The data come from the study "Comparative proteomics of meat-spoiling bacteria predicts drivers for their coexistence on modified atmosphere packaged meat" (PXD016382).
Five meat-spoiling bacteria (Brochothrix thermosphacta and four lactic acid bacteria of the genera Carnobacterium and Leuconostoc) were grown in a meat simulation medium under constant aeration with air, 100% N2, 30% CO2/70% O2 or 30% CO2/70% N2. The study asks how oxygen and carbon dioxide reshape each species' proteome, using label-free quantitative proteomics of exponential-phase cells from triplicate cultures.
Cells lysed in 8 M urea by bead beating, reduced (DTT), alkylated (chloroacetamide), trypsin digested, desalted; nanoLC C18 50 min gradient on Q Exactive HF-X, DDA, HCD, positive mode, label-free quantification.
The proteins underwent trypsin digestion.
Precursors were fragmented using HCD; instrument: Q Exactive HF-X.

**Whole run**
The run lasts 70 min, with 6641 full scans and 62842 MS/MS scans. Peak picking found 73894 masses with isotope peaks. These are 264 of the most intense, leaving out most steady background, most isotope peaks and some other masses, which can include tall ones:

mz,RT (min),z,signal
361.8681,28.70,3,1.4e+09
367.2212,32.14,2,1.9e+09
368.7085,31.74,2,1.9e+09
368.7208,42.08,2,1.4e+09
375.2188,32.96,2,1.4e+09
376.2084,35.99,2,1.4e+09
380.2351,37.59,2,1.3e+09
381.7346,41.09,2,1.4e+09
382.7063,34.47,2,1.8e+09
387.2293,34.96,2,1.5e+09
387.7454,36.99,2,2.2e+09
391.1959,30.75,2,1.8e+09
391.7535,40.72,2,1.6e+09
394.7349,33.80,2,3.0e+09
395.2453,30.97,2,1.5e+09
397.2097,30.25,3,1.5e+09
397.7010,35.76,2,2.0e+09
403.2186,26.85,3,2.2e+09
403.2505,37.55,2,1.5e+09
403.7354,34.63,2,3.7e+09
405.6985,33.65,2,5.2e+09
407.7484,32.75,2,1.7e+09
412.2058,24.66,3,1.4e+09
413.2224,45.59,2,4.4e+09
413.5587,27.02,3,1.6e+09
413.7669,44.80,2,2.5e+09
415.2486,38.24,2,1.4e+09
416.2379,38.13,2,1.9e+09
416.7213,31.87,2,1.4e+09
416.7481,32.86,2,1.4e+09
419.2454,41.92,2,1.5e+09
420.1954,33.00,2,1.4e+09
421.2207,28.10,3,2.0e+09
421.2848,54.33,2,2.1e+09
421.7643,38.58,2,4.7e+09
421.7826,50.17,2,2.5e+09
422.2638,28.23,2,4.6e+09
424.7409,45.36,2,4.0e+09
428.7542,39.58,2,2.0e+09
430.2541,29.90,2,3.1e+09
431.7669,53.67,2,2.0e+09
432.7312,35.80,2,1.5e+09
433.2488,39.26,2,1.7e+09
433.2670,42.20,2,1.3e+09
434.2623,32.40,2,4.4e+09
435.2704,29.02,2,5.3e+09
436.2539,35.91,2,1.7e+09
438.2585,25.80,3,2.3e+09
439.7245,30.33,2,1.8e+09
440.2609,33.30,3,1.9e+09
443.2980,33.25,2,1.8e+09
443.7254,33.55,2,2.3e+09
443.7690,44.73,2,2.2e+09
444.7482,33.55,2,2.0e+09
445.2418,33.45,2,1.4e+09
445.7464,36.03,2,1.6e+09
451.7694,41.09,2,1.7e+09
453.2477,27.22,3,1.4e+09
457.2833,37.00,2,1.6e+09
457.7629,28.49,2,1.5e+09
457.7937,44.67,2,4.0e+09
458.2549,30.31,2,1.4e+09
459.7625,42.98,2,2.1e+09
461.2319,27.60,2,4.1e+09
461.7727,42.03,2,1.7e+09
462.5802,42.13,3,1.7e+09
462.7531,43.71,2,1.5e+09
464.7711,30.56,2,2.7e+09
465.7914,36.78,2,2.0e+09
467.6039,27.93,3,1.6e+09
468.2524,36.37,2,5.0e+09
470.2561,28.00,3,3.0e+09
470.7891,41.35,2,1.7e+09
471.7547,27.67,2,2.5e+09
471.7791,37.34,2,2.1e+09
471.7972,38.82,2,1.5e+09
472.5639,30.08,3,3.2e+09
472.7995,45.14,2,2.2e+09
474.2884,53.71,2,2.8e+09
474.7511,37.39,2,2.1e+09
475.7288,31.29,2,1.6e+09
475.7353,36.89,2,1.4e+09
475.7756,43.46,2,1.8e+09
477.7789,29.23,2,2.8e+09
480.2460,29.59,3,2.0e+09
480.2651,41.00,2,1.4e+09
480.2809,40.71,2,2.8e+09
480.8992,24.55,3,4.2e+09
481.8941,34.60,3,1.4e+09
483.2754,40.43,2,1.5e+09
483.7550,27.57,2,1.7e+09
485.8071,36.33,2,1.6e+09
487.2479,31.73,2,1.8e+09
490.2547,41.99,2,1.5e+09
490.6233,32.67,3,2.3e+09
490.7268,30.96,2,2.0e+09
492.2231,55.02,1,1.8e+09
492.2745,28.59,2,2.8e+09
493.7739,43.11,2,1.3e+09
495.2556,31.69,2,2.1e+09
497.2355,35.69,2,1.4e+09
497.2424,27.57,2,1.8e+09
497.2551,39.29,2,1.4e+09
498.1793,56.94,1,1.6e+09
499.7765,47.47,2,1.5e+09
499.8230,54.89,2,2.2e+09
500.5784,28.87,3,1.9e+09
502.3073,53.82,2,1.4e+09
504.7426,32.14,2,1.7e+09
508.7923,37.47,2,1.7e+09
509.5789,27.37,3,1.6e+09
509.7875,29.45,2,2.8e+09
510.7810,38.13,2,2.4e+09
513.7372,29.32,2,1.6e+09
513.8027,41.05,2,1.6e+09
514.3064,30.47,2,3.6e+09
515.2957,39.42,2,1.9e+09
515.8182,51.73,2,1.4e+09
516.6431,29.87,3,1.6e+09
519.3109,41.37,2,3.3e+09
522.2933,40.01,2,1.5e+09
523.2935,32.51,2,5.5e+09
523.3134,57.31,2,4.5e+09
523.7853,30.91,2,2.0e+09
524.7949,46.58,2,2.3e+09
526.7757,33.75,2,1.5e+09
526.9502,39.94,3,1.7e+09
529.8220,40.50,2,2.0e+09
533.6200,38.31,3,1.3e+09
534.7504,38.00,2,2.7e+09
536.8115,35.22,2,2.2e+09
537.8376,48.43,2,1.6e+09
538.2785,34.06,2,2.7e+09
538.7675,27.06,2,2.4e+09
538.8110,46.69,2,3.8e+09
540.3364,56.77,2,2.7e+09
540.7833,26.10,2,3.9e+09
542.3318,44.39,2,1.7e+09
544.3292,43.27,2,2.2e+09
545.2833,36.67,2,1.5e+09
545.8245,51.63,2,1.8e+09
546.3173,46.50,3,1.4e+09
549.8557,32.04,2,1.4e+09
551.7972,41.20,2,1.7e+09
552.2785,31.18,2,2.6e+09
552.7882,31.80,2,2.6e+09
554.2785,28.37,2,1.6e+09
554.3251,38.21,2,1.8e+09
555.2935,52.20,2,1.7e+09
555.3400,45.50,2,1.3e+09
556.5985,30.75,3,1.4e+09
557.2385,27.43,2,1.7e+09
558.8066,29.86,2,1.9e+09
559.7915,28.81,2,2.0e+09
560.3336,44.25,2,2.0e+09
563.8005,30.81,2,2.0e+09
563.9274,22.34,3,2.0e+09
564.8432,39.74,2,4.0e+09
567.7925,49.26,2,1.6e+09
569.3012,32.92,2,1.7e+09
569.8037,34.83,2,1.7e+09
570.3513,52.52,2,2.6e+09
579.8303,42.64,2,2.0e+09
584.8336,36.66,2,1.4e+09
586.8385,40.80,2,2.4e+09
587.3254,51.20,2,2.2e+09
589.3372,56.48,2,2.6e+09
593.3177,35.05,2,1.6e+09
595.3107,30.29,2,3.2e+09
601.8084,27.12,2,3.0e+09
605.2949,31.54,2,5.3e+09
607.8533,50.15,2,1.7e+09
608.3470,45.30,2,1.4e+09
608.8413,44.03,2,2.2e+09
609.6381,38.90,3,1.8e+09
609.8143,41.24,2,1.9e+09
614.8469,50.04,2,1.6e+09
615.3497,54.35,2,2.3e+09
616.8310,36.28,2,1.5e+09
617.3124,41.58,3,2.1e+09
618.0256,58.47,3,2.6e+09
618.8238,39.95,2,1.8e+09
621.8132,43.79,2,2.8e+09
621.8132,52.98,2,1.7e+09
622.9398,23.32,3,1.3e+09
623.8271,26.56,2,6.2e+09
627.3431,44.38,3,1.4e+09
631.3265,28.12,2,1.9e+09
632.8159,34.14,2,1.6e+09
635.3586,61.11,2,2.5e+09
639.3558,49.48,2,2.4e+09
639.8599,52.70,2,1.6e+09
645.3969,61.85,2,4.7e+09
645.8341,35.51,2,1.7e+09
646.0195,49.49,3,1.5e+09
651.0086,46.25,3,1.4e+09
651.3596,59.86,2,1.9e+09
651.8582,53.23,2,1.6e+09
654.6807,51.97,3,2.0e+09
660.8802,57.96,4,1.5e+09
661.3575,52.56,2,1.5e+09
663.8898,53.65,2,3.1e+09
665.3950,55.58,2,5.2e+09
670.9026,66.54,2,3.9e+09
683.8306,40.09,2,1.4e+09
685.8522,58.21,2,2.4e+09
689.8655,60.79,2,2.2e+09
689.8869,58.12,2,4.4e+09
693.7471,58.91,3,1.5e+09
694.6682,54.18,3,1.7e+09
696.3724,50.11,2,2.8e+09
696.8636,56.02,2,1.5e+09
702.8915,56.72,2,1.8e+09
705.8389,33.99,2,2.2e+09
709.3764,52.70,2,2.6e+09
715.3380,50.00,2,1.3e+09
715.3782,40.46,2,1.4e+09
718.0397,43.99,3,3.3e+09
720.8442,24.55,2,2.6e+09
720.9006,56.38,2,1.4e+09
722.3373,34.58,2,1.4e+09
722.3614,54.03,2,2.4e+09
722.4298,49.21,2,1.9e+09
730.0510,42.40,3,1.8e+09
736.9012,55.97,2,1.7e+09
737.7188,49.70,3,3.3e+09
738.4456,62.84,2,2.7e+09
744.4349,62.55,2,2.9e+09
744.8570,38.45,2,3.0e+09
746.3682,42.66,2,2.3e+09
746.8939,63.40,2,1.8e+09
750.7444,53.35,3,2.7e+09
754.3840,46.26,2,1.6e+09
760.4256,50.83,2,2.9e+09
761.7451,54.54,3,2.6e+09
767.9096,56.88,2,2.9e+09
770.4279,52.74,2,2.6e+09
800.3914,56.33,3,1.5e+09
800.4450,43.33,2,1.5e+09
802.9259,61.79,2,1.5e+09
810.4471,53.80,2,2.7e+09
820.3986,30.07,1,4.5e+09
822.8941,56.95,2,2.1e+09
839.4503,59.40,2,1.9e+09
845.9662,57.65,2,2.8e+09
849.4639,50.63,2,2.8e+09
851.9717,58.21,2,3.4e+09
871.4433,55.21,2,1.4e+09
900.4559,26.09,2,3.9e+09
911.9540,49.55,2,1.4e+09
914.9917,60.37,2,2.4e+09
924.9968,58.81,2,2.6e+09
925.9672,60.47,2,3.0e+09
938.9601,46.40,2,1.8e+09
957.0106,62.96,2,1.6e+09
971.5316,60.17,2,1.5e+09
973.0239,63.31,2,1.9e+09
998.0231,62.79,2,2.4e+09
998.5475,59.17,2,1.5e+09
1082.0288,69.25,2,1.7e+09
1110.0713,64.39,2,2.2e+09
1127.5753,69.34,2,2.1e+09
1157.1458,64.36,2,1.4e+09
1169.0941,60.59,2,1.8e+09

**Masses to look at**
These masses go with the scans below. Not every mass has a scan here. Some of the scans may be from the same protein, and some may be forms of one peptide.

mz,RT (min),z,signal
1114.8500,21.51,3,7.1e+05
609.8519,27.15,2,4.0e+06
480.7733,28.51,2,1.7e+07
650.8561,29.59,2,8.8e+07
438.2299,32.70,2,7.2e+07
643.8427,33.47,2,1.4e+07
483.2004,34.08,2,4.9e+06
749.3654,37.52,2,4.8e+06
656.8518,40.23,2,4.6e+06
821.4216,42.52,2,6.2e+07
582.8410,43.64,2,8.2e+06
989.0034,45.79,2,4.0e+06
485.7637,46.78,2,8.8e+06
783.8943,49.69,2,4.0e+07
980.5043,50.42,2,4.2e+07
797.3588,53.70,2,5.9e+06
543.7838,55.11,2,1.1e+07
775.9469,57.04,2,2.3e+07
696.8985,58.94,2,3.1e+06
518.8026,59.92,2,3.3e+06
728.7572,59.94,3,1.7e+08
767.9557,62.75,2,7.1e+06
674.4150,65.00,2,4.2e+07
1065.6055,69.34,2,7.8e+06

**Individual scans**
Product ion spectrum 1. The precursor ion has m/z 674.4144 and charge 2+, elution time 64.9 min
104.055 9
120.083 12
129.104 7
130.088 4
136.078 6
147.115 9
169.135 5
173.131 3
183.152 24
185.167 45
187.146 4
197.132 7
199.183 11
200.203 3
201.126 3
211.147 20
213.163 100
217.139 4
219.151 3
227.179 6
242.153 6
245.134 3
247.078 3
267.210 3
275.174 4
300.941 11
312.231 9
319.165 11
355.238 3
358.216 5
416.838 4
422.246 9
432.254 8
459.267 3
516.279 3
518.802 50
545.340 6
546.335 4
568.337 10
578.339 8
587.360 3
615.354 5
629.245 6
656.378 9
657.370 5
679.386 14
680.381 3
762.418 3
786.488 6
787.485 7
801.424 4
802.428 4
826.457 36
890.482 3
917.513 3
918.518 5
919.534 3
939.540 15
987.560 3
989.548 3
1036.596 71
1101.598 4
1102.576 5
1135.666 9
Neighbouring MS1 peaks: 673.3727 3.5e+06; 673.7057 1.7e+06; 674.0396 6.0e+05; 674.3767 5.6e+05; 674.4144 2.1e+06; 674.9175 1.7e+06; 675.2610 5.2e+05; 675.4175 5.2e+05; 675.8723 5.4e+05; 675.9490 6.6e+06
Suggested sequence: LVVPLFTGVFGAK
Confidence: confident, 99%
Protein: Peptidase (CNY62_04240, A0A1D2LLK9, Brochothrix thermosphacta)
Explained peaks: 213.163 is b2; 1036.596 is y10; 518.802 is y10 2+; 185.167 is a2; 826.457 is y8; 183.152 is int PL-CO; 211.147 is int PL; 939.540 is y9; 679.386 is y7; 120.083 is imm. F; 568.337 is y11 2+; 422.246 is y4; 1135.666 is y11; 312.231 is b3; 147.115 is y1; 578.339 is y6; 129.104 is y1-H2O; 197.132 is int VP; 358.216 is int PLF; 615.354 is int PLFTGV; 169.135 is int VP-CO; 275.174 is y3; 130.088 is y1-NH3; 201.126 is y2-NH3; 459.267 is int PLFT

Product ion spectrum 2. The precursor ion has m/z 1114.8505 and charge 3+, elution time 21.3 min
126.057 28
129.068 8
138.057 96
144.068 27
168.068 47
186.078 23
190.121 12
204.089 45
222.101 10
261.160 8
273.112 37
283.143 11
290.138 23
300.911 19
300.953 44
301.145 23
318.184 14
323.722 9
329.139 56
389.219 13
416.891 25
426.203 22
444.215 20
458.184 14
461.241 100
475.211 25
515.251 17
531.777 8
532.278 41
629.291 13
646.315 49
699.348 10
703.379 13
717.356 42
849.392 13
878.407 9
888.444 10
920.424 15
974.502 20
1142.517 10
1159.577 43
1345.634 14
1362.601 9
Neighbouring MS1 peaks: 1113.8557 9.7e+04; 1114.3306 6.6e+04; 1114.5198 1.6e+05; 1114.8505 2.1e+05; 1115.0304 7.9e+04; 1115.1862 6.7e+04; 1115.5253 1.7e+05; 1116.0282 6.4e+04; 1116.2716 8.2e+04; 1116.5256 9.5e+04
Suggested sequence: unidentified

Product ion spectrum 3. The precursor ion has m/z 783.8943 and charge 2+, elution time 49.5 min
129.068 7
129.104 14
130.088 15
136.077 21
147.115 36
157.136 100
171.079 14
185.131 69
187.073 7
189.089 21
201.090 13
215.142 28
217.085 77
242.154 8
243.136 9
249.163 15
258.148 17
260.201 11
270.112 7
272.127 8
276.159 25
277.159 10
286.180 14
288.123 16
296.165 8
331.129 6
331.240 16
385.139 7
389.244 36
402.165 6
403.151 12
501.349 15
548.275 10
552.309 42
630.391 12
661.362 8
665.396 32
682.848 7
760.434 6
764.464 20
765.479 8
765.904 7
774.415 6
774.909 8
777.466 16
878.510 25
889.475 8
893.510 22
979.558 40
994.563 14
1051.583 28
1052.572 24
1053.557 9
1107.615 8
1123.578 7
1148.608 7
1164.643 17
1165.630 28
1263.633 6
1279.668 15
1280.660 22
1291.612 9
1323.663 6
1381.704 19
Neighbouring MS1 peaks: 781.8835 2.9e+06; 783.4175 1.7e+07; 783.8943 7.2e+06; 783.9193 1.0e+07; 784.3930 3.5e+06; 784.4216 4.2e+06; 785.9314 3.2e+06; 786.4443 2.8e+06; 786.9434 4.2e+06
Suggested sequence: TDAN[Deamidated]GQTTFEGLALK
Confidence: confident, 98%
Protein: Peptidase (CNY62_04240, A0A1D2LLK9, Brochothrix thermosphacta)
Explained peaks: 217.085 is b2; 979.558 is y9; 147.115 is y1; 878.510 is y8; 189.089 is a2; 1164.643 is y11; 777.466 is y7; 331.240 is y3; 288.123 is b3; 501.349 is y5; 130.088 is y1-NH3; 1279.668 is y12; 129.104 is y1-H2O; 630.391 is y6; 403.151 is b4; 260.201 is y2; 242.154 is int GLA; 1107.615 is y10; 385.139 is b4-H2O; 270.112 is b3-H2O; 402.165 is int N[Deamidated]GQT; 760.434 is y7-NH3

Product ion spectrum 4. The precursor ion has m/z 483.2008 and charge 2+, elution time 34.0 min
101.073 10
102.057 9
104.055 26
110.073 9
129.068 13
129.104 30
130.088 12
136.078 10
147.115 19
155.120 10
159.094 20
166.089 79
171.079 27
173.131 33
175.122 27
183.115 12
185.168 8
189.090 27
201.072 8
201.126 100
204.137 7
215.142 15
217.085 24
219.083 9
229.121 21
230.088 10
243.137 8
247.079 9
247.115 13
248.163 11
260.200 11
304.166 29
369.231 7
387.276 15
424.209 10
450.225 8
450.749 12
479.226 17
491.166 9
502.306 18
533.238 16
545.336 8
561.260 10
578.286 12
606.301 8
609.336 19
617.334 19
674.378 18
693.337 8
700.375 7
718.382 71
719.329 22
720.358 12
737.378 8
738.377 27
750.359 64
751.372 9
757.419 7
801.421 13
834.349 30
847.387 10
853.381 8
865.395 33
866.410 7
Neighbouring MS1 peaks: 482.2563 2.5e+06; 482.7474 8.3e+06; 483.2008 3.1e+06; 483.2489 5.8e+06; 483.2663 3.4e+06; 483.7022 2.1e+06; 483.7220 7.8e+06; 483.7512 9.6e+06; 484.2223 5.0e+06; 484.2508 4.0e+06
Suggested sequence: MDWNDER
Confidence: fairly confident, 90%
Protein: Diacylglycerol kinase family protein (RAK27_04850, A0AAW9K3N1)
Explained peaks: 834.349 is y6; 304.166 is y2; 175.122 is y1; 104.055 is imm. M; 159.094 is imm. W; 533.238 is y4; 102.057 is imm. E; 247.079 is b2; 219.083 is a2
Probable second peptide in the scan: VM[Oxidation]TDDVIR [z=2] - 247.115 is b2; 387.276 is y3; 502.306 is y4; 617.334 is y5; 718.382 is y6

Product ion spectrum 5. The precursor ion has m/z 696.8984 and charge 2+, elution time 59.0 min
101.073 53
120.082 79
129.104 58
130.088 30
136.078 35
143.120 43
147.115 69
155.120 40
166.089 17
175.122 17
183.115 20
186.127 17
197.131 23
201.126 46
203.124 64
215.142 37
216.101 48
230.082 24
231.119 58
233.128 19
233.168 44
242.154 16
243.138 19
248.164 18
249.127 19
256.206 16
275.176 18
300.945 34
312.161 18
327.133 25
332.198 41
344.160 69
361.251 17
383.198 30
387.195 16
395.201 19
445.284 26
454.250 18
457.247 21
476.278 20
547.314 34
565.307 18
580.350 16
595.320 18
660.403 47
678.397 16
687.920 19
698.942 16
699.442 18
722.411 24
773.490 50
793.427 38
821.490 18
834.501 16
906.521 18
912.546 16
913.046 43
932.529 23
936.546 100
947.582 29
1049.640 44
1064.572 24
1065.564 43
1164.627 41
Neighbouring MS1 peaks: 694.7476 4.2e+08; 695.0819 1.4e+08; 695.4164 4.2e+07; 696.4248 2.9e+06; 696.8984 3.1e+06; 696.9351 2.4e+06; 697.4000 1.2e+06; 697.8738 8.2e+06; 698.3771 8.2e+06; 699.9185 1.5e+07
Suggested sequence: TNQLYLLADLTK
Confidence: confident, 99%
Protein: DeoR/GlpR family DNA-binding transcription regulator (RAK27_07205, A0AAW9JV22)
Explained peaks: 936.546 is y8; 344.160 is b3; 147.115 is y1; 129.104 is y1-H2O; 101.073 is imm. Q; 773.490 is y7; 216.101 is b2; 660.403 is y6; 1049.640 is y9; 136.078 is imm. Y; 547.314 is y5; 130.088 is y1-NH3; 327.133 is b3-NH3; 457.247 is b4; 476.278 is y4; 248.164 is y2; 361.251 is y3; 580.350 is y10-H2O 2+

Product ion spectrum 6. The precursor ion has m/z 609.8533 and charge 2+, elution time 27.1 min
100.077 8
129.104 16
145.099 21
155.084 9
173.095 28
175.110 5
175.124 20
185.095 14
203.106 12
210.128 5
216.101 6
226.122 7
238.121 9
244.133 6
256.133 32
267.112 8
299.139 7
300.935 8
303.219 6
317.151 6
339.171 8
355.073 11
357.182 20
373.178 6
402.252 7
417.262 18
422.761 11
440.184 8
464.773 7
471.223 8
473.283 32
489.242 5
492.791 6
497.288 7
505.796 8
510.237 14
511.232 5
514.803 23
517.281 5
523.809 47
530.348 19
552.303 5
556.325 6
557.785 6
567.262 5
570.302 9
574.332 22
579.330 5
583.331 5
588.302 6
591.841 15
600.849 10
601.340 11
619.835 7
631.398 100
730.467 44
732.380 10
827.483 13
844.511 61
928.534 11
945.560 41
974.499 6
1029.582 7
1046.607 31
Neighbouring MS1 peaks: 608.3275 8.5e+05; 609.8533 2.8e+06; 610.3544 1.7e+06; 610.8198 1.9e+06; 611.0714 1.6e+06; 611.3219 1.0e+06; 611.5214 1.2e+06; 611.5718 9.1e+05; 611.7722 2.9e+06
Suggested sequence: ATTTNVTINKR
Confidence: confident, 99%
Protein: Peptidase (CNY62_04240, A0A1D2LLK9, Brochothrix thermosphacta)
Explained peaks: 631.398 is y5; 844.511 is y7; 523.809 is y9 2+; 730.467 is y6; 945.560 is y8; 256.133 is b3-H2O; 473.283 is y8 2+; 1046.607 is y9; 173.095 is b2; 514.803 is y9-H2O 2+; 574.332 is y10 2+; 145.099 is a2; 175.124 is y1; 357.182 is b4-H2O; 530.348 is y4; 417.262 is y3; 185.095 is int TT-H2O; 827.483 is y7-NH3; 203.106 is int TT; 422.761 is y7 2+; 601.340 is parent-NH3 2+; 928.534 is y8-NH3; 600.849 is parent-H2O 2+; 155.084 is b2-H2O; 471.223 is b5-H2O; 299.139 is int TTN-H2O; 464.773 is y8-NH3 2+; 1029.582 is y9-NH3; 317.151 is int TTN; 588.302 is b6; 216.101 is int TN; 303.219 is y2; 175.110 is int TT-CO; 489.242 is b5

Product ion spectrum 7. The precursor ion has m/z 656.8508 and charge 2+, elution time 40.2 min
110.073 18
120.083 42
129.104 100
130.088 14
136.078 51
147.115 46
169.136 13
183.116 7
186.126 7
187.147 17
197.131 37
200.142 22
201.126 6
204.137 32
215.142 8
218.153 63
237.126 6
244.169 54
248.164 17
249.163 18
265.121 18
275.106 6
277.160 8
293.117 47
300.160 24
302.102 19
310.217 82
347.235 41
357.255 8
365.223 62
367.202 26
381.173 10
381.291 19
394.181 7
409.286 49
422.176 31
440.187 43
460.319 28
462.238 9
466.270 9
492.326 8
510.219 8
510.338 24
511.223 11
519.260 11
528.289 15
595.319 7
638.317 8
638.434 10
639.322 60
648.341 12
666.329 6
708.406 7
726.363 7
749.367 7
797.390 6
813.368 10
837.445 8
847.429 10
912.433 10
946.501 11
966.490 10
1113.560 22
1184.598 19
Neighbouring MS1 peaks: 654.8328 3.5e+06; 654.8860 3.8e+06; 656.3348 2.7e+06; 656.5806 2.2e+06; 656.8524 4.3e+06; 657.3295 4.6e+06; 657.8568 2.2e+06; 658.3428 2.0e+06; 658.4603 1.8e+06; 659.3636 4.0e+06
Suggested sequence: KAFEEIEVYGK
Confidence: confident, 99%
Protein: YlbF family regulator (RAK27_16815, A0AAW9K923)
Explained peaks: 129.104 is y1-H2O; 136.078 is imm. Y; 147.115 is y1; 120.083 is imm. F; 204.137 is y2; 367.202 is y3; 1113.560 is y9; 200.142 is b2; 1184.598 is y10; 130.088 is y1-NH3; 648.341 is parent-NH3 2+; 946.501 is b8; 966.490 is y8; 847.429 is b7; 466.270 is y4; 837.445 is y7; 186.126 is y2-H2O; 595.319 is y5; 183.116 is b2-NH3; 708.406 is y6
Probable second peptide in the scan: DGEVVM[Oxidation]FENTR [z=2] - 302.102 is b3; 519.260 is y4; 666.329 is y5; 813.368 is y6; 912.433 is y7

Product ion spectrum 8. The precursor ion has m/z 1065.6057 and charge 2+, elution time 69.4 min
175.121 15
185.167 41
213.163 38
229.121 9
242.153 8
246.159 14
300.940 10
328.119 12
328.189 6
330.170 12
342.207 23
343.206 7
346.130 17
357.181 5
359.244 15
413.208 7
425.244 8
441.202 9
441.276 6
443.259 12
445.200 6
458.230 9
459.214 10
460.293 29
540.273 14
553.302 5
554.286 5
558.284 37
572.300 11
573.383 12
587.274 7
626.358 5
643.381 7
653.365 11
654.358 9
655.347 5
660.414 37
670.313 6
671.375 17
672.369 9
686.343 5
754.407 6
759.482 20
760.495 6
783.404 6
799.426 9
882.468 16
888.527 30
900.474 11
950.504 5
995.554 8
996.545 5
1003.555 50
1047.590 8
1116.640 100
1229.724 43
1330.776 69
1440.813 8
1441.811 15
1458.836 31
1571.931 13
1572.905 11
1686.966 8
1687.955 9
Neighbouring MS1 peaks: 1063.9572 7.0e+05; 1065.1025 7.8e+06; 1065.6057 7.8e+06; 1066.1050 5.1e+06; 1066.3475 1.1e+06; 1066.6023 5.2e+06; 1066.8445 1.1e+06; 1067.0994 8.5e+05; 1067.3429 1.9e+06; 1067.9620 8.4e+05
Suggested sequence: LVETDLQTILDEVSLTLAR isolated at M+1
Confidence: confident, 99%
Protein: YlbF family regulator (RAK27_16815, A0AAW9K923)
Explained peaks: 1116.640 is y10; 1330.776 is y12; 1003.555 is y9; 1229.724 is y11; 185.167 is a2; 213.163 is b2; 660.414 is y6; 558.284 is b5; 1458.836 is y13; 888.527 is y8; 460.293 is y4; 342.207 is b3; 759.482 is y7; 671.375 is b6; 346.130 is int ETD; 882.468 is b8-H2O; 1441.811 is y13-NH3; 359.244 is y3; 175.121 is y1; 246.159 is y2; 540.273 is b5-H2O; 1571.931 is y14; 330.170 is int VET; 573.383 is y5; 443.259 is b4; 328.119 is int ETD-H2O; 653.365 is b6-H2O; 900.474 is b8; 459.214 is int ETDL; 229.121 is int VE; 799.426 is b7; 458.230 is int TDLQ; 995.554 is b9-H2O; 425.244 is b4-H2O; 1440.813 is y13-H2O; 242.153 is int LQ; 643.381 is y6-NH3; 445.200 is int VETD; 996.545 is b9-NH3; 357.181 is int DLQ; 950.504 is y17-NH3 2+

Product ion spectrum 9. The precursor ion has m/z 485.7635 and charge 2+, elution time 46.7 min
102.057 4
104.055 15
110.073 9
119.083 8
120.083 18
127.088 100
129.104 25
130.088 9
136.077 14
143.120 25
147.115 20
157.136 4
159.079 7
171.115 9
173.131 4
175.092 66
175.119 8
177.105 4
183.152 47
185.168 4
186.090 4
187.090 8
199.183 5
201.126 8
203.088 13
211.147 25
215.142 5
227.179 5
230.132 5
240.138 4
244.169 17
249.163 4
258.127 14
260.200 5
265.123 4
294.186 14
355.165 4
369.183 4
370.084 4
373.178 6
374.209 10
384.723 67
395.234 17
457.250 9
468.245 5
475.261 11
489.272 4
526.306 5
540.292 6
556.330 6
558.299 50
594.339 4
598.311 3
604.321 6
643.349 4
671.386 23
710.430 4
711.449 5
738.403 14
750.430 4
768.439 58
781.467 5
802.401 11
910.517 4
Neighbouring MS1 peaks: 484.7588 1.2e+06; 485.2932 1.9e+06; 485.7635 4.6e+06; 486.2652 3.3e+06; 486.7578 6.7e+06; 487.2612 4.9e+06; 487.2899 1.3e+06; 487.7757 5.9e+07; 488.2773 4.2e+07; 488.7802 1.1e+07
Suggested sequence: AMPIYTFK
Confidence: confident, 99%
Protein: Peptidase (CNY62_04240, A0A1D2LLK9, Brochothrix thermosphacta)
Explained peaks: 384.723 is y6 2+; 175.092 is a2; 768.439 is y6; 558.299 is y4; 183.152 is int PI-CO; 211.147 is int PI; 129.104 is y1-H2O; 671.386 is y5; 147.115 is y1; 120.083 is imm. F; 395.234 is y3; 104.055 is imm. M; 294.186 is y2; 136.077 is imm. Y; 203.088 is b2; 475.261 is int PIYT; 130.088 is y1-NH3; 540.292 is y4-H2O; 265.123 is int YT; 750.430 is y6-H2O

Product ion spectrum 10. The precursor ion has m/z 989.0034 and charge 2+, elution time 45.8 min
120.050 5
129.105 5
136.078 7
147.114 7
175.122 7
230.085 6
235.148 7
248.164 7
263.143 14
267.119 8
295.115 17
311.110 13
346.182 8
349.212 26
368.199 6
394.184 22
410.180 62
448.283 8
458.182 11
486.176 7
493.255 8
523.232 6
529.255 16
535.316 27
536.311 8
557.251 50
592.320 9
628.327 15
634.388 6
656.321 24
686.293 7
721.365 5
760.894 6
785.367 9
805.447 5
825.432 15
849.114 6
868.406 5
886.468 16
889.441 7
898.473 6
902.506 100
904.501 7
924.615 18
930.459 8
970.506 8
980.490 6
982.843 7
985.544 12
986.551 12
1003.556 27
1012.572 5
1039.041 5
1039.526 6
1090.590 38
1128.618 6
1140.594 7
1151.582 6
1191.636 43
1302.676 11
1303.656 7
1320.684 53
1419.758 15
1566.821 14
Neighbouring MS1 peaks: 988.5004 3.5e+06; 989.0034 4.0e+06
Suggested sequence: VYM[Oxidation]FVETSTPGNVSVTTK isolated at M+1
Confidence: confident, 99%
Protein: Peptidase (CNY62_04240, A0A1D2LLK9, Brochothrix thermosphacta)
Explained peaks: 902.506 is y9; 410.180 is b3; 1320.684 is y13; 557.251 is b4; 1191.636 is y12; 1090.590 is y11; 1003.556 is y10; 535.316 is y5; 349.212 is y3; 656.321 is b5; 394.184 is int M[Oxidation]FV; 295.115 is int M[Oxidation]F; 529.255 is a4; 628.327 is a5; 1419.758 is y14; 1566.821 is y15; 263.143 is b2; 311.110 is int YM[Oxidation]; 986.551 is y10-H2O iso1; 985.544 is y10-H2O; 458.182 is int YM[Oxidation]F; 1302.676 is y13-H2O; 785.367 is b6; 592.320 is b5-CH4SO; 346.182 is b3-CH4SO; 448.283 is y4; 267.119 is int M[Oxidation]F-CO; 493.255 is b4-CH4SO; 930.459 is y17-NH3 2+; 1303.656 is y13-NH3; 136.078 is imm. Y; 147.114 is y1; 248.164 is y2; 235.148 is a2; 634.388 is y6; 368.199 is int PGNV; 523.232 is int M[Oxidation]FVE; 129.105 is y1-H2O; 721.365 is b6-CH4SO; 868.406 is b7-H2O; 805.447 is y8

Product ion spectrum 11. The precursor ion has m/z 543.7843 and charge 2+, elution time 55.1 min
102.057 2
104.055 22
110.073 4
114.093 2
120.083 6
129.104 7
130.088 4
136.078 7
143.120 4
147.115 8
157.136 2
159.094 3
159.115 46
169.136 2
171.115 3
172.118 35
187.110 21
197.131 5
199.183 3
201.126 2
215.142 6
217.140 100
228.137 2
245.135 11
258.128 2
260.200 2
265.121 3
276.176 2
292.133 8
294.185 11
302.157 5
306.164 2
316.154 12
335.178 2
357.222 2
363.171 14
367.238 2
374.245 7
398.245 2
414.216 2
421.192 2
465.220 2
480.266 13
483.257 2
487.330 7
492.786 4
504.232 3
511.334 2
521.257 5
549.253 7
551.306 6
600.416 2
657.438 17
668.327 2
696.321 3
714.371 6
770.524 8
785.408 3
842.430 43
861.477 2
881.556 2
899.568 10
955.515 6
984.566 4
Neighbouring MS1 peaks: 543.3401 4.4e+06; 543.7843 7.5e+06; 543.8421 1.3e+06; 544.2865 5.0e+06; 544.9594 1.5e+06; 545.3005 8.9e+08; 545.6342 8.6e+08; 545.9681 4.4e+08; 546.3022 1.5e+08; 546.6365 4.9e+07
Suggested sequence: MIGAYAWFK
Confidence: confident, 99%
Protein: Peptidase (CNY62_04240, A0A1D2LLK9, Brochothrix thermosphacta)
Explained peaks: 217.140 is a2; 842.430 is y7; 104.055 is imm. M; 363.171 is int GAYA; 480.266 is y3; 294.185 is y2; 245.135 is b2; 292.133 is int GAY; 147.115 is y1; 129.104 is y1-H2O; 136.078 is imm. Y; 551.306 is y4; 120.083 is imm. F; 955.515 is y8; 714.371 is y5; 302.157 is b3; 143.120 is int IG-CO; 130.088 is y1-NH3; 159.094 is imm. W; 785.408 is y6; 171.115 is int IG; 258.128 is int AW; 421.192 is int YAW; 276.176 is y2-H2O

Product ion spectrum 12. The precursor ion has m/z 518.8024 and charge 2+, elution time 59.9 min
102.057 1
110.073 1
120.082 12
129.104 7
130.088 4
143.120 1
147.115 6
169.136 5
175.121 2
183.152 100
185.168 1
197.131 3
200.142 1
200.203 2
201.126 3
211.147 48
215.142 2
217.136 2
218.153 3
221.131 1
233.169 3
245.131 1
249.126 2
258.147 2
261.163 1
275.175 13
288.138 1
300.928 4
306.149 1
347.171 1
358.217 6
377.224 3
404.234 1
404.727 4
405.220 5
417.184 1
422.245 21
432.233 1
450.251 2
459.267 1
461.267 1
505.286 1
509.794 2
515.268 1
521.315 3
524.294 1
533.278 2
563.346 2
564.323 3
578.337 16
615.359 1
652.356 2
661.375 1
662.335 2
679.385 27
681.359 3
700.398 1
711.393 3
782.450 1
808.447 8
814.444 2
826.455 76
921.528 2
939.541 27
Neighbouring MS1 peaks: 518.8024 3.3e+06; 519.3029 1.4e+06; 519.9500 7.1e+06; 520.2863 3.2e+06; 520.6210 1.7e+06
Against scan 1, the neutral mass is about 311.22 Da lighter. Recurring here: that scan's y1, y3, y4, y6, y7, y8 and y9.
Suggested sequence: PLFTGVFGAK
Confidence: confident, 99%
Protein: Peptidase (CNY62_04240, A0A1D2LLK9, Brochothrix thermosphacta)
Explained peaks: 183.152 is a2; 826.455 is y8; 211.147 is b2; 679.385 is y7; 939.541 is y9; 422.245 is y4; 578.337 is y6; 275.175 is y3; 120.082 is imm. F; 808.447 is y8-H2O; 129.104 is y1-H2O; 358.217 is b3; 147.115 is y1; 405.220 is y4-NH3; 130.088 is y1-NH3; 404.727 is y8-H2O 2+; 201.126 is y2-NH3; 218.153 is y2; 521.315 is y5; 509.794 is parent-H2O 2+; 249.126 is int FT; 921.528 is y9-H2O; 258.147 is y3-NH3; 306.149 is int FTG; 261.163 is y5 2+; 404.234 is y4-H2O; 461.267 is y9-H2O 2+; 615.359 is b6; 288.138 is int FTG-H2O; 221.131 is int FT-CO; 661.375 is y7-H2O; 459.267 is b4; 200.142 is y2-H2O

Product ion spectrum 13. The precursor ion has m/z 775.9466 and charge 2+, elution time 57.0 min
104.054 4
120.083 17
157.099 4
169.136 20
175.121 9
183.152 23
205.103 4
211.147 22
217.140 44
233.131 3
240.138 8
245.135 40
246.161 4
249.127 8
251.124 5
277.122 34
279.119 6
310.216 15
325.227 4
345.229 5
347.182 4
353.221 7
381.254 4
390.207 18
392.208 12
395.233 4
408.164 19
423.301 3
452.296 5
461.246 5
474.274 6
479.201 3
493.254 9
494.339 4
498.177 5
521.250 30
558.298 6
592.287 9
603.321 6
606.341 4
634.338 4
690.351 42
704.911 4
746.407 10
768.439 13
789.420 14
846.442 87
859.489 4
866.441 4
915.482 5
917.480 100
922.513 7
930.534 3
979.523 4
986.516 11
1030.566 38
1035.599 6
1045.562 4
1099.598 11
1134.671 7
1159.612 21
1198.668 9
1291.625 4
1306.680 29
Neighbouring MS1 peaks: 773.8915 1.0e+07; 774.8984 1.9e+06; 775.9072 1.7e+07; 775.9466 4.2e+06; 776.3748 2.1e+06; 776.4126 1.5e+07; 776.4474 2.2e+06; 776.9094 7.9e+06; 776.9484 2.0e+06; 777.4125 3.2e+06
Compared with scan 9, this peptide measures about 580.37 Da heavier. Shared peaks include scan 9's y3, y4 and y6.
Suggested sequence: AAPIVLAM[Oxidation]PIYTFK
Confidence: fairly confident, 90%
Protein: Peptidase (CNY62_04240, A0A1D2LLK9, Brochothrix thermosphacta)
Explained peaks: 120.083 is imm. F; 768.439 is y6; 1099.598 is y9; 986.516 is y8; 1198.668 is y10; 240.138 is b3; 1134.671 is y10-CH4SO; 922.513 is y8-CH4SO; 353.221 is b4; 1035.599 is y9-CH4SO; 558.298 is y4; 915.482 is y7; 452.296 is b5; 704.911 is y12 2+; 325.227 is a4; 395.233 is y3; 104.054 is imm. M
Probable second peptide in the scan: IMFEIAGVSEEVAR [z=2] - 175.121 is y1; 245.135 is b2; 246.161 is y2; 345.229 is y3; 392.208 is b3; 474.274 is y4; 521.250 is b4; 603.321 is y5; 634.338 is b5; 690.351 is y6; 789.420 is y7; 846.442 is y8; 917.480 is y9; 1030.566 is y10; 1159.612 is y11; 1306.680 is y12

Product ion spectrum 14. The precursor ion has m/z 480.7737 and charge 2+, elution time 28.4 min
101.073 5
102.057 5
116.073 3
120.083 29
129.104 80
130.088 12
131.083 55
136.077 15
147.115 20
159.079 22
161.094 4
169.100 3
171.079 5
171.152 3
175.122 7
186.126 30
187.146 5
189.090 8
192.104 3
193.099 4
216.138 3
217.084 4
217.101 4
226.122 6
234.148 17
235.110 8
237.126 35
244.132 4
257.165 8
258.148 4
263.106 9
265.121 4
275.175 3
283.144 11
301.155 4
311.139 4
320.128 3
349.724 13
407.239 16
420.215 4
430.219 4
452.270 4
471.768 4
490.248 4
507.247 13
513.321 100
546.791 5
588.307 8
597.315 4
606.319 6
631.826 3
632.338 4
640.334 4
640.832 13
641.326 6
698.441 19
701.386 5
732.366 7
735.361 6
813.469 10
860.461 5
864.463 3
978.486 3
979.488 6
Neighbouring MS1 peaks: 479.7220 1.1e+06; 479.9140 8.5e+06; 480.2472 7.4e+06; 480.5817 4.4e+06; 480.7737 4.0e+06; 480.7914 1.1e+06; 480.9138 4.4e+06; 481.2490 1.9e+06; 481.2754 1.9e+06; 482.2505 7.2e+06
Suggested sequence: FDGKPQLR
Confidence: fairly confident, 95%
Protein: PTS fructose transporter subunit IIB (RAK27_10705, A0AAW9JU79)
Explained peaks: 513.321 is y4; 120.083 is imm. F; 698.441 is y6; 407.239 is y7 2+; 349.724 is y6 2+; 813.469 is y7; 263.106 is b2; 235.110 is a2; 257.165 is y4 2+; 175.122 is y1; 101.073 is imm. Q; 301.155 is int DGK; 471.768 is parent-H2O 2+; 430.219 is b4-H2O; 320.128 is b3

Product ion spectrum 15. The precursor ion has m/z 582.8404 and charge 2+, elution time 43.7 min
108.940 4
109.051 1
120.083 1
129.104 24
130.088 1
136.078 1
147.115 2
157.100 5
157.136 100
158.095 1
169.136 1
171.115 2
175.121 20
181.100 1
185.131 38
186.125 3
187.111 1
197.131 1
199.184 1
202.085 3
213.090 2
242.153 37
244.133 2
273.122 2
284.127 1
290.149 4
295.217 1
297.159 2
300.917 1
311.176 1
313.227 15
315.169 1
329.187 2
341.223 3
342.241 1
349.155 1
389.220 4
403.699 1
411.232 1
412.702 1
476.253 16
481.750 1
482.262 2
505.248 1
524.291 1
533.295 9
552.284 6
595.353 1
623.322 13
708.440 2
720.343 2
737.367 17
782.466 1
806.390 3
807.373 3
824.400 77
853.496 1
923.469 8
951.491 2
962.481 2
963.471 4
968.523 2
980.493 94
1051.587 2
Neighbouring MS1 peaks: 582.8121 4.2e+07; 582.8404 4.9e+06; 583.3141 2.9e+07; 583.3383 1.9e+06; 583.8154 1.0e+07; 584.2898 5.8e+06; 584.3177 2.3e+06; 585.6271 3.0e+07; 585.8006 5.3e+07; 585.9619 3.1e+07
Suggested sequence: LAGSQLIATYK
Confidence: confident, 99%
Protein: Peptidase (CNY62_04240, A0A1D2LLK9, Brochothrix thermosphacta)
Explained peaks: 157.136 is a2; 185.131 is b2; 242.153 is b3; 129.104 is y1-H2O; 482.262 is y4; 273.122 is int GSQ; 147.115 is y1; 708.440 is y6; 329.187 is b4; 1051.587 is y10; 595.353 is y5; 311.176 is b4-H2O; 411.232 is y3; 136.078 is imm. Y; 130.088 is y1-NH3

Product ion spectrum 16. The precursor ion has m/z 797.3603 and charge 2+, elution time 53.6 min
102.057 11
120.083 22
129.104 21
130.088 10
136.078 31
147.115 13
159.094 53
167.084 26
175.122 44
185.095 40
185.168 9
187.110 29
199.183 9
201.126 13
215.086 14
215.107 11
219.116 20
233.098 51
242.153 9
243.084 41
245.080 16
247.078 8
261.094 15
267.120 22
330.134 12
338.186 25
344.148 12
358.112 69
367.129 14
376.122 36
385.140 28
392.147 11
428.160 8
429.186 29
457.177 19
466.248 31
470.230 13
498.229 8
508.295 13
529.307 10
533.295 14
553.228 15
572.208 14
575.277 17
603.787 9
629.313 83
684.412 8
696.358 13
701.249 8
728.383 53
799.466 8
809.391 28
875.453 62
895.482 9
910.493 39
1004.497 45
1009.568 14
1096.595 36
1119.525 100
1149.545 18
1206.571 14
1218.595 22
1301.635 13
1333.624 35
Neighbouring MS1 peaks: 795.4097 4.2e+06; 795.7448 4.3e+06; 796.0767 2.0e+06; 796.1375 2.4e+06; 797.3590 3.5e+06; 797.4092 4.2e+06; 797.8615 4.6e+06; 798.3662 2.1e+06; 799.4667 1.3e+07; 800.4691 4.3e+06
Suggested sequence: EMDVDEFVYQYR
Confidence: confident, 99%
Protein: YlbF family regulator (RAK27_16815, A0AAW9K923)
Explained peaks: 1119.525 is y8; 629.313 is y4; 358.112 is b3-H2O; 875.453 is y6; 728.383 is y5; 233.098 is a2; 1004.497 is y7; 175.122 is y1; 243.084 is b2-H2O; 376.122 is b3; 1333.624 is y10; 136.078 is imm. Y; 466.248 is y3; 187.110 is int DV-CO; 338.186 is y2; 1218.595 is y9; 120.083 is imm. F; 457.177 is b4-H2O; 245.080 is int DE; 261.094 is b2; 572.208 is b5-H2O; 330.134 is int DVD; 344.148 is int VDE; 392.147 is int DEF; 102.057 is a1; 215.107 is int DV; 247.078 is int MD; 701.249 is b6-H2O

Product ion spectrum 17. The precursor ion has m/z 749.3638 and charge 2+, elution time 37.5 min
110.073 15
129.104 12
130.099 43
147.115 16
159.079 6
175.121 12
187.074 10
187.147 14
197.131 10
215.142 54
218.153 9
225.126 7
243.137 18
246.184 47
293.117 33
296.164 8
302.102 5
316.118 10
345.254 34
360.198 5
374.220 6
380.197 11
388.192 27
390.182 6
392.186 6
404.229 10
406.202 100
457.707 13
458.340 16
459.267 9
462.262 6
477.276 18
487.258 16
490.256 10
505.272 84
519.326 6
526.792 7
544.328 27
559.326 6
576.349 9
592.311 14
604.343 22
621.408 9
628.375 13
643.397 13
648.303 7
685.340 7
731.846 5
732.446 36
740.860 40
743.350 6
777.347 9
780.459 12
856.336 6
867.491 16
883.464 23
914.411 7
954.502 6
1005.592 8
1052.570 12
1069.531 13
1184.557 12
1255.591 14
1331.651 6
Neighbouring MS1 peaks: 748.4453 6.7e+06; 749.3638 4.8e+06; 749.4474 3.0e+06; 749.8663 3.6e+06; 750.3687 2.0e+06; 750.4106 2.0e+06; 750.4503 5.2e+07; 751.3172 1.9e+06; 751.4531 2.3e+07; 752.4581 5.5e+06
Suggested sequence: EIADNASDYTTVAK
Confidence: leaning, 80%
Protein: Peptidase (CNY62_04240, A0A1D2LLK9, Brochothrix thermosphacta), if the peptide is right
Explained peaks: 215.142 is a2; 740.860 is parent-NH3 2+; 243.137 is b2; 147.115 is y1; 1255.591 is y12; 1069.531 is y10; 129.104 is y1-H2O; 1184.557 is y11; 218.153 is y2; 296.164 is b3-H2O; 225.126 is b2-H2O

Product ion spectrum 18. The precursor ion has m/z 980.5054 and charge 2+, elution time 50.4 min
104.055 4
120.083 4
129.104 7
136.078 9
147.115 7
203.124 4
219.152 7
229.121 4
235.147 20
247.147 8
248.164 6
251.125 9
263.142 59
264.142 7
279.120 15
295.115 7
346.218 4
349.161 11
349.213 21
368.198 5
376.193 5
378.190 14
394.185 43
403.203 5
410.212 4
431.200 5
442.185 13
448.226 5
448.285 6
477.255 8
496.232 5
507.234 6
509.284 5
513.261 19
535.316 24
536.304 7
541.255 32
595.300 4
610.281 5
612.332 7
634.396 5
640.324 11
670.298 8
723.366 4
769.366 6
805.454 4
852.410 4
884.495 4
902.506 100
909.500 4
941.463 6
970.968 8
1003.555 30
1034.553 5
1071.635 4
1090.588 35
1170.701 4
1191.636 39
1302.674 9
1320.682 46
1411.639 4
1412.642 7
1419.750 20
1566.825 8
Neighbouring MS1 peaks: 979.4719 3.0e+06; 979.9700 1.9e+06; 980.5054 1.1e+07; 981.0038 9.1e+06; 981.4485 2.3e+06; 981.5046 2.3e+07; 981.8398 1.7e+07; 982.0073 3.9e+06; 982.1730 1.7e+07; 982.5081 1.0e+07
Suggested sequence: VYMFVETSTPGNVSVTTK
Confidence: confident, 99%
Protein: Peptidase (CNY62_04240, A0A1D2LLK9, Brochothrix thermosphacta)
Explained peaks: 902.506 is y9; 263.142 is b2; 1320.682 is y13; 394.185 is b3; 1191.636 is y12; 1090.588 is y11; 541.255 is b4; 1003.555 is y10; 535.316 is y5; 349.213 is y3; 1419.750 is y14; 235.147 is a2; 513.261 is a4; 279.120 is int MF; 378.190 is int MFV; 442.185 is int YMF; 640.324 is b5; 136.078 is imm. Y; 251.125 is int MF-CO; 1302.674 is y13-H2O; 1566.825 is y15; 247.147 is int FV; 295.115 is int YM; 129.104 is y1-H2O; 147.115 is y1; 219.152 is int FV-CO; 612.332 is a5; 248.164 is y2; 769.366 is b6; 448.285 is y4; 507.234 is int MFVE; 376.193 is int FVE; 368.198 is int PGNV; 104.055 is imm. M; 120.083 is imm. F; 805.454 is y8; 852.410 is b7-H2O; 884.495 is y9-H2O; 229.121 is int VE

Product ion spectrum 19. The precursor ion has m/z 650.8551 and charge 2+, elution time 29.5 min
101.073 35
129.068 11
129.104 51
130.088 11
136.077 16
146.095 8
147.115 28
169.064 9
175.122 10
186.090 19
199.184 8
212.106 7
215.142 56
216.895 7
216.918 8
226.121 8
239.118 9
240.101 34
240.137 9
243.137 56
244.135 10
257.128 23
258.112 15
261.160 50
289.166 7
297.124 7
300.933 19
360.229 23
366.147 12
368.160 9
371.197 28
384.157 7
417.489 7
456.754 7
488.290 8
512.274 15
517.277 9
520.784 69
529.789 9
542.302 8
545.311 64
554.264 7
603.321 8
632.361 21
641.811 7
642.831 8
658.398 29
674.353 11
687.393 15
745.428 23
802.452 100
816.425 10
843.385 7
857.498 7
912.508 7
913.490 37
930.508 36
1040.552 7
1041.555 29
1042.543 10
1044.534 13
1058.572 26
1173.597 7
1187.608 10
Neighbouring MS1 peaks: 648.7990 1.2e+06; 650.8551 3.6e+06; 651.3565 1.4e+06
Suggested sequence: IEQQGSLGQVNK
Confidence: confident, 99%
Protein: PTS fructose transporter subunit IIB (RAK27_10705, A0AAW9JU79)
Explained peaks: 802.452 is y8; 520.784 is y10-H2O 2+; 545.311 is y5; 243.137 is b2; 215.142 is a2; 129.104 is y1-H2O; 261.160 is y2; 913.490 is y9-NH3; 930.508 is y9; 101.073 is imm. Q; 240.101 is int EQ-H2O; 1041.555 is y10-NH3; 658.398 is y6; 371.197 is b3; 147.115 is y1; 1058.572 is y10; 360.229 is y3; 257.128 is int QQ; 745.428 is y7; 186.090 is int QG; 258.112 is int EQ; 130.088 is y1-NH3; 1187.608 is y11; 244.135 is y2-NH3; 529.789 is y10 2+; 488.290 is y4; 1040.552 is b10; 456.754 is y9-H2O 2+; 912.508 is y9-H2O

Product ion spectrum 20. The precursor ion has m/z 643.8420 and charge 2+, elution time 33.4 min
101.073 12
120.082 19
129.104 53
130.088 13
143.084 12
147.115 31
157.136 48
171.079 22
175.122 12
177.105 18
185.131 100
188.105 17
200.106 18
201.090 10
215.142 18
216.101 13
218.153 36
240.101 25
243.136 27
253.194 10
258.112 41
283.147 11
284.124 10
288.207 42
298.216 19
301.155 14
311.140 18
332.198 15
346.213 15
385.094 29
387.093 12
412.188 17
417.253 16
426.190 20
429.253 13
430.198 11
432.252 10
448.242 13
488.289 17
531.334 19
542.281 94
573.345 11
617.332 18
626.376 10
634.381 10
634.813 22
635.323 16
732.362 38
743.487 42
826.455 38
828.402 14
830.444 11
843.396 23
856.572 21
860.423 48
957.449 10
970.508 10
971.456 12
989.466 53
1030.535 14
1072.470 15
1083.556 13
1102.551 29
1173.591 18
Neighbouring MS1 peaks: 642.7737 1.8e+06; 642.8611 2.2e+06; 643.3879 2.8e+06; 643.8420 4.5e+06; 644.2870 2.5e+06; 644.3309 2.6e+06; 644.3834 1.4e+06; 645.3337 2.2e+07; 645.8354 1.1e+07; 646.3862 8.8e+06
Suggested sequence: IALEQDEAAQAK
Confidence: confident, 99%
Protein: YlbF family regulator (RAK27_16815, A0AAW9K923)
Explained peaks: 185.131 is b2; 129.104 is y1-H2O; 989.466 is y9; 157.136 is a2; 860.423 is y8; 732.362 is y7; 218.153 is y2; 147.115 is y1; 1102.551 is y10; 843.396 is y8-NH3; 298.216 is b3; 617.332 is y6; 1173.591 is y11; 488.289 is y5; 635.323 is parent-NH3 2+; 417.253 is y4; 346.213 is y3; 130.088 is y1-NH3; 101.073 is imm. Q; 971.456 is y9-H2O
Probable second peptide in the scan: ETAQIVLAANKK [z=2] - 430.198 is b4; 531.334 is y5; 743.487 is y7; 856.572 is y8

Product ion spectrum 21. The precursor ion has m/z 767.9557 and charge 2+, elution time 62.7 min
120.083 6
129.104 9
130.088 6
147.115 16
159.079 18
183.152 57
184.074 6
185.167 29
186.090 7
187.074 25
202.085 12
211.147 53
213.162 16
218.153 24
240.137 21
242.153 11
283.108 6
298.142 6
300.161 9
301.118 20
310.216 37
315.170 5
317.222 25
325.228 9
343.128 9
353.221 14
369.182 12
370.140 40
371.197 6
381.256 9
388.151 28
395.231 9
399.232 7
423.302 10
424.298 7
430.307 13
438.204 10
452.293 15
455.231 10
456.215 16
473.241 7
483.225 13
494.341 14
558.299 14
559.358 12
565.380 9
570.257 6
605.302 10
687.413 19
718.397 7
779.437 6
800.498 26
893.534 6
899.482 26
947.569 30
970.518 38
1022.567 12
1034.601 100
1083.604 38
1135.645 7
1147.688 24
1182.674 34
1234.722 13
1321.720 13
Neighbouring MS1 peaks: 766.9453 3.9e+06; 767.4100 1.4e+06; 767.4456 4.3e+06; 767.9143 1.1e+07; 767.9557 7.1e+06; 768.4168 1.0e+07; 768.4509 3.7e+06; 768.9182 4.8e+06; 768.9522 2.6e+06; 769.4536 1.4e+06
Against scan 13, this peptide measures about 15.98 Da lighter. Recurring here: that scan's b3, b4, b5, y3 and y4. Shifted by that mass: scan 13's y7 to 899.482, y8 to 970.518, y9 to 1083.604, y10 to 1182.674.
Suggested sequence: AAPIVLAMPIYTFK
Confidence: fairly confident, 90%
Protein: Peptidase (CNY62_04240, A0A1D2LLK9, Brochothrix thermosphacta)
Explained peaks: 1083.604 is y9; 970.518 is y8; 310.216 is int PIV; 1182.674 is y10; 899.482 is y7; 240.137 is b3; 147.115 is y1; 452.293 is b5; 558.299 is y4; 353.221 is b4; 494.341 is int PIVLA; 423.302 is int PIVL; 395.231 is y3; 381.256 is int APIV; 129.104 is y1-H2O; 325.228 is a4; 565.380 is b6; 424.298 is a5; 130.088 is y1-NH3; 120.083 is imm. F

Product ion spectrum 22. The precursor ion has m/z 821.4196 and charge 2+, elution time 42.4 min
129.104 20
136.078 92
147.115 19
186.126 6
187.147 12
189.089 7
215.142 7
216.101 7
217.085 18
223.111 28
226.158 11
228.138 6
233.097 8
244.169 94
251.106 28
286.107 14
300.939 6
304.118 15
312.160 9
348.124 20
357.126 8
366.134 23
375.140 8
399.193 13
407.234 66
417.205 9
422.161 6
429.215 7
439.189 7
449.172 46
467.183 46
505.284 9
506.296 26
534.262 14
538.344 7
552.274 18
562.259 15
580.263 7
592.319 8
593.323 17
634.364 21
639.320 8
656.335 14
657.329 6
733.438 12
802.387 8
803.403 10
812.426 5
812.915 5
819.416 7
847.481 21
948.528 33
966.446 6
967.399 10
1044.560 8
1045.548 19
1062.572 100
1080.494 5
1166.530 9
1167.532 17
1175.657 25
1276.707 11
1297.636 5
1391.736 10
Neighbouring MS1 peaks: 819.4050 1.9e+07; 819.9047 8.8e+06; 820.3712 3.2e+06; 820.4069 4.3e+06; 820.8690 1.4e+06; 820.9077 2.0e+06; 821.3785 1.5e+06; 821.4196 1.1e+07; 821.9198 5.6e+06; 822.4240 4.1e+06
Suggested sequence: YSDTINTNVQVYPK
Confidence: confident, 99%
Protein: Peptidase (CNY62_04240, A0A1D2LLK9, Brochothrix thermosphacta)
Explained peaks: 1062.572 is y9; 244.169 is y2; 136.078 is imm. Y; 407.234 is y3; 467.183 is b4; 449.172 is b4-H2O; 948.528 is y8; 223.111 is a2; 251.106 is b2; 1175.657 is y10; 366.134 is b3; 847.481 is y7; 634.364 is y5; 129.104 is y1-H2O; 348.124 is b3-H2O; 1045.548 is y9-NH3; 147.115 is y1; 217.085 is int DT; 552.274 is a5; 304.118 is int SDT; 562.259 is b5-H2O; 286.107 is int SDT-H2O; 733.438 is y6; 187.147 is int TI-CO; 1276.707 is y11; 226.158 is y2-H2O; 1391.736 is y12; 417.205 is int SDTI; 233.097 is b2-H2O; 1044.560 is y9-H2O; 439.189 is a4; 580.263 is b5; 216.101 is int NT; 429.215 is int NTNV; 215.142 is int TI; 189.089 is int DT-CO; 228.138 is int IN

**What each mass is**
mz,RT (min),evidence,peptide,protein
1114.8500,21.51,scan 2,unknown,-
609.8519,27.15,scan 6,ATTTNVTINKR,Peptidase (A0A1D2LLK9)
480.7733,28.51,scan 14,FDGKPQLR,PTS fructose transporter subunit IIB (A0AAW9JU79)
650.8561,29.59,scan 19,IEQQGSLGQVNK,PTS fructose transporter subunit IIB (A0AAW9JU79)
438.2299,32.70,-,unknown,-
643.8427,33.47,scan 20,IALEQDEAAQAK,YlbF family regulator (A0AAW9K923)
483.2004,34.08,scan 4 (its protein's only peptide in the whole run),MDWNDER,Diacylglycerol kinase family protein (A0AAW9K3N1) (rests on one peptide)
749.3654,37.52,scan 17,EIADNASDYTTVAK (uncertain),"Peptidase (A0A1D2LLK9), if the peptide is right"
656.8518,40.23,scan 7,KAFEEIEVYGK,YlbF family regulator (A0AAW9K923)
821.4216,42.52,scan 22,YSDTINTNVQVYPK,Peptidase (A0A1D2LLK9)
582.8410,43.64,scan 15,LAGSQLIATYK,Peptidase (A0A1D2LLK9)
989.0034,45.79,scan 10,VYM[Oxidation]FVETSTPGNVSVTTK isolated at M+1,Peptidase (A0A1D2LLK9)
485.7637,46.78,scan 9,AMPIYTFK,Peptidase (A0A1D2LLK9)
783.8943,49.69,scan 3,TDAN[Deamidated]GQTTFEGLALK,Peptidase (A0A1D2LLK9)
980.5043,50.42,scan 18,VYMFVETSTPGNVSVTTK,Peptidase (A0A1D2LLK9)
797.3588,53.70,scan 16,EMDVDEFVYQYR,YlbF family regulator (A0AAW9K923)
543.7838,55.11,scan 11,MIGAYAWFK,Peptidase (A0A1D2LLK9)
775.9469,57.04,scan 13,AAPIVLAM[Oxidation]PIYTFK,Peptidase (A0A1D2LLK9)
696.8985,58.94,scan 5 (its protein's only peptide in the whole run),TNQLYLLADLTK,DeoR/GlpR family DNA-binding transcription regulator (A0AAW9JV22) (rests on one peptide)
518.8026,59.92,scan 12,PLFTGVFGAK,Peptidase (A0A1D2LLK9)
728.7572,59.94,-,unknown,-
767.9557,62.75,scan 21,AAPIVLAMPIYTFK,Peptidase (A0A1D2LLK9)
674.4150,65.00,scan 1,LVVPLFTGVFGAK,Peptidase (A0A1D2LLK9)
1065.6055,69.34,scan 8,LVETDLQTILDEVSLTLAR isolated at M+1,YlbF family regulator (A0AAW9K923)

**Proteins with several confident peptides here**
- Scans 1, 3, 6, 9, 10, 11, 12, 13, 15, 18, 21 and 22: 10 peptides of Peptidase (CNY62_04240, A0A1D2LLK9, Brochothrix thermosphacta). These scans cover residues 13-25, 32-42, 117-131, 138-169, 173-186, 294-304 and 479-487 of its 495 residues. Scan 17 may belong here too.
- Scans 7, 8, 16 and 20: 4 peptides of YlbF family regulator (RAK27_16815, A0AAW9K923). These scans cover residues 35-46, 55-65 and 83-113 of its 144 residues.
- Scans 14 and 19: 2 peptides of PTS fructose transporter subunit IIB (RAK27_10705, A0AAW9JU79). These scans cover residues 36-47 and 73-80 of its 108 residues.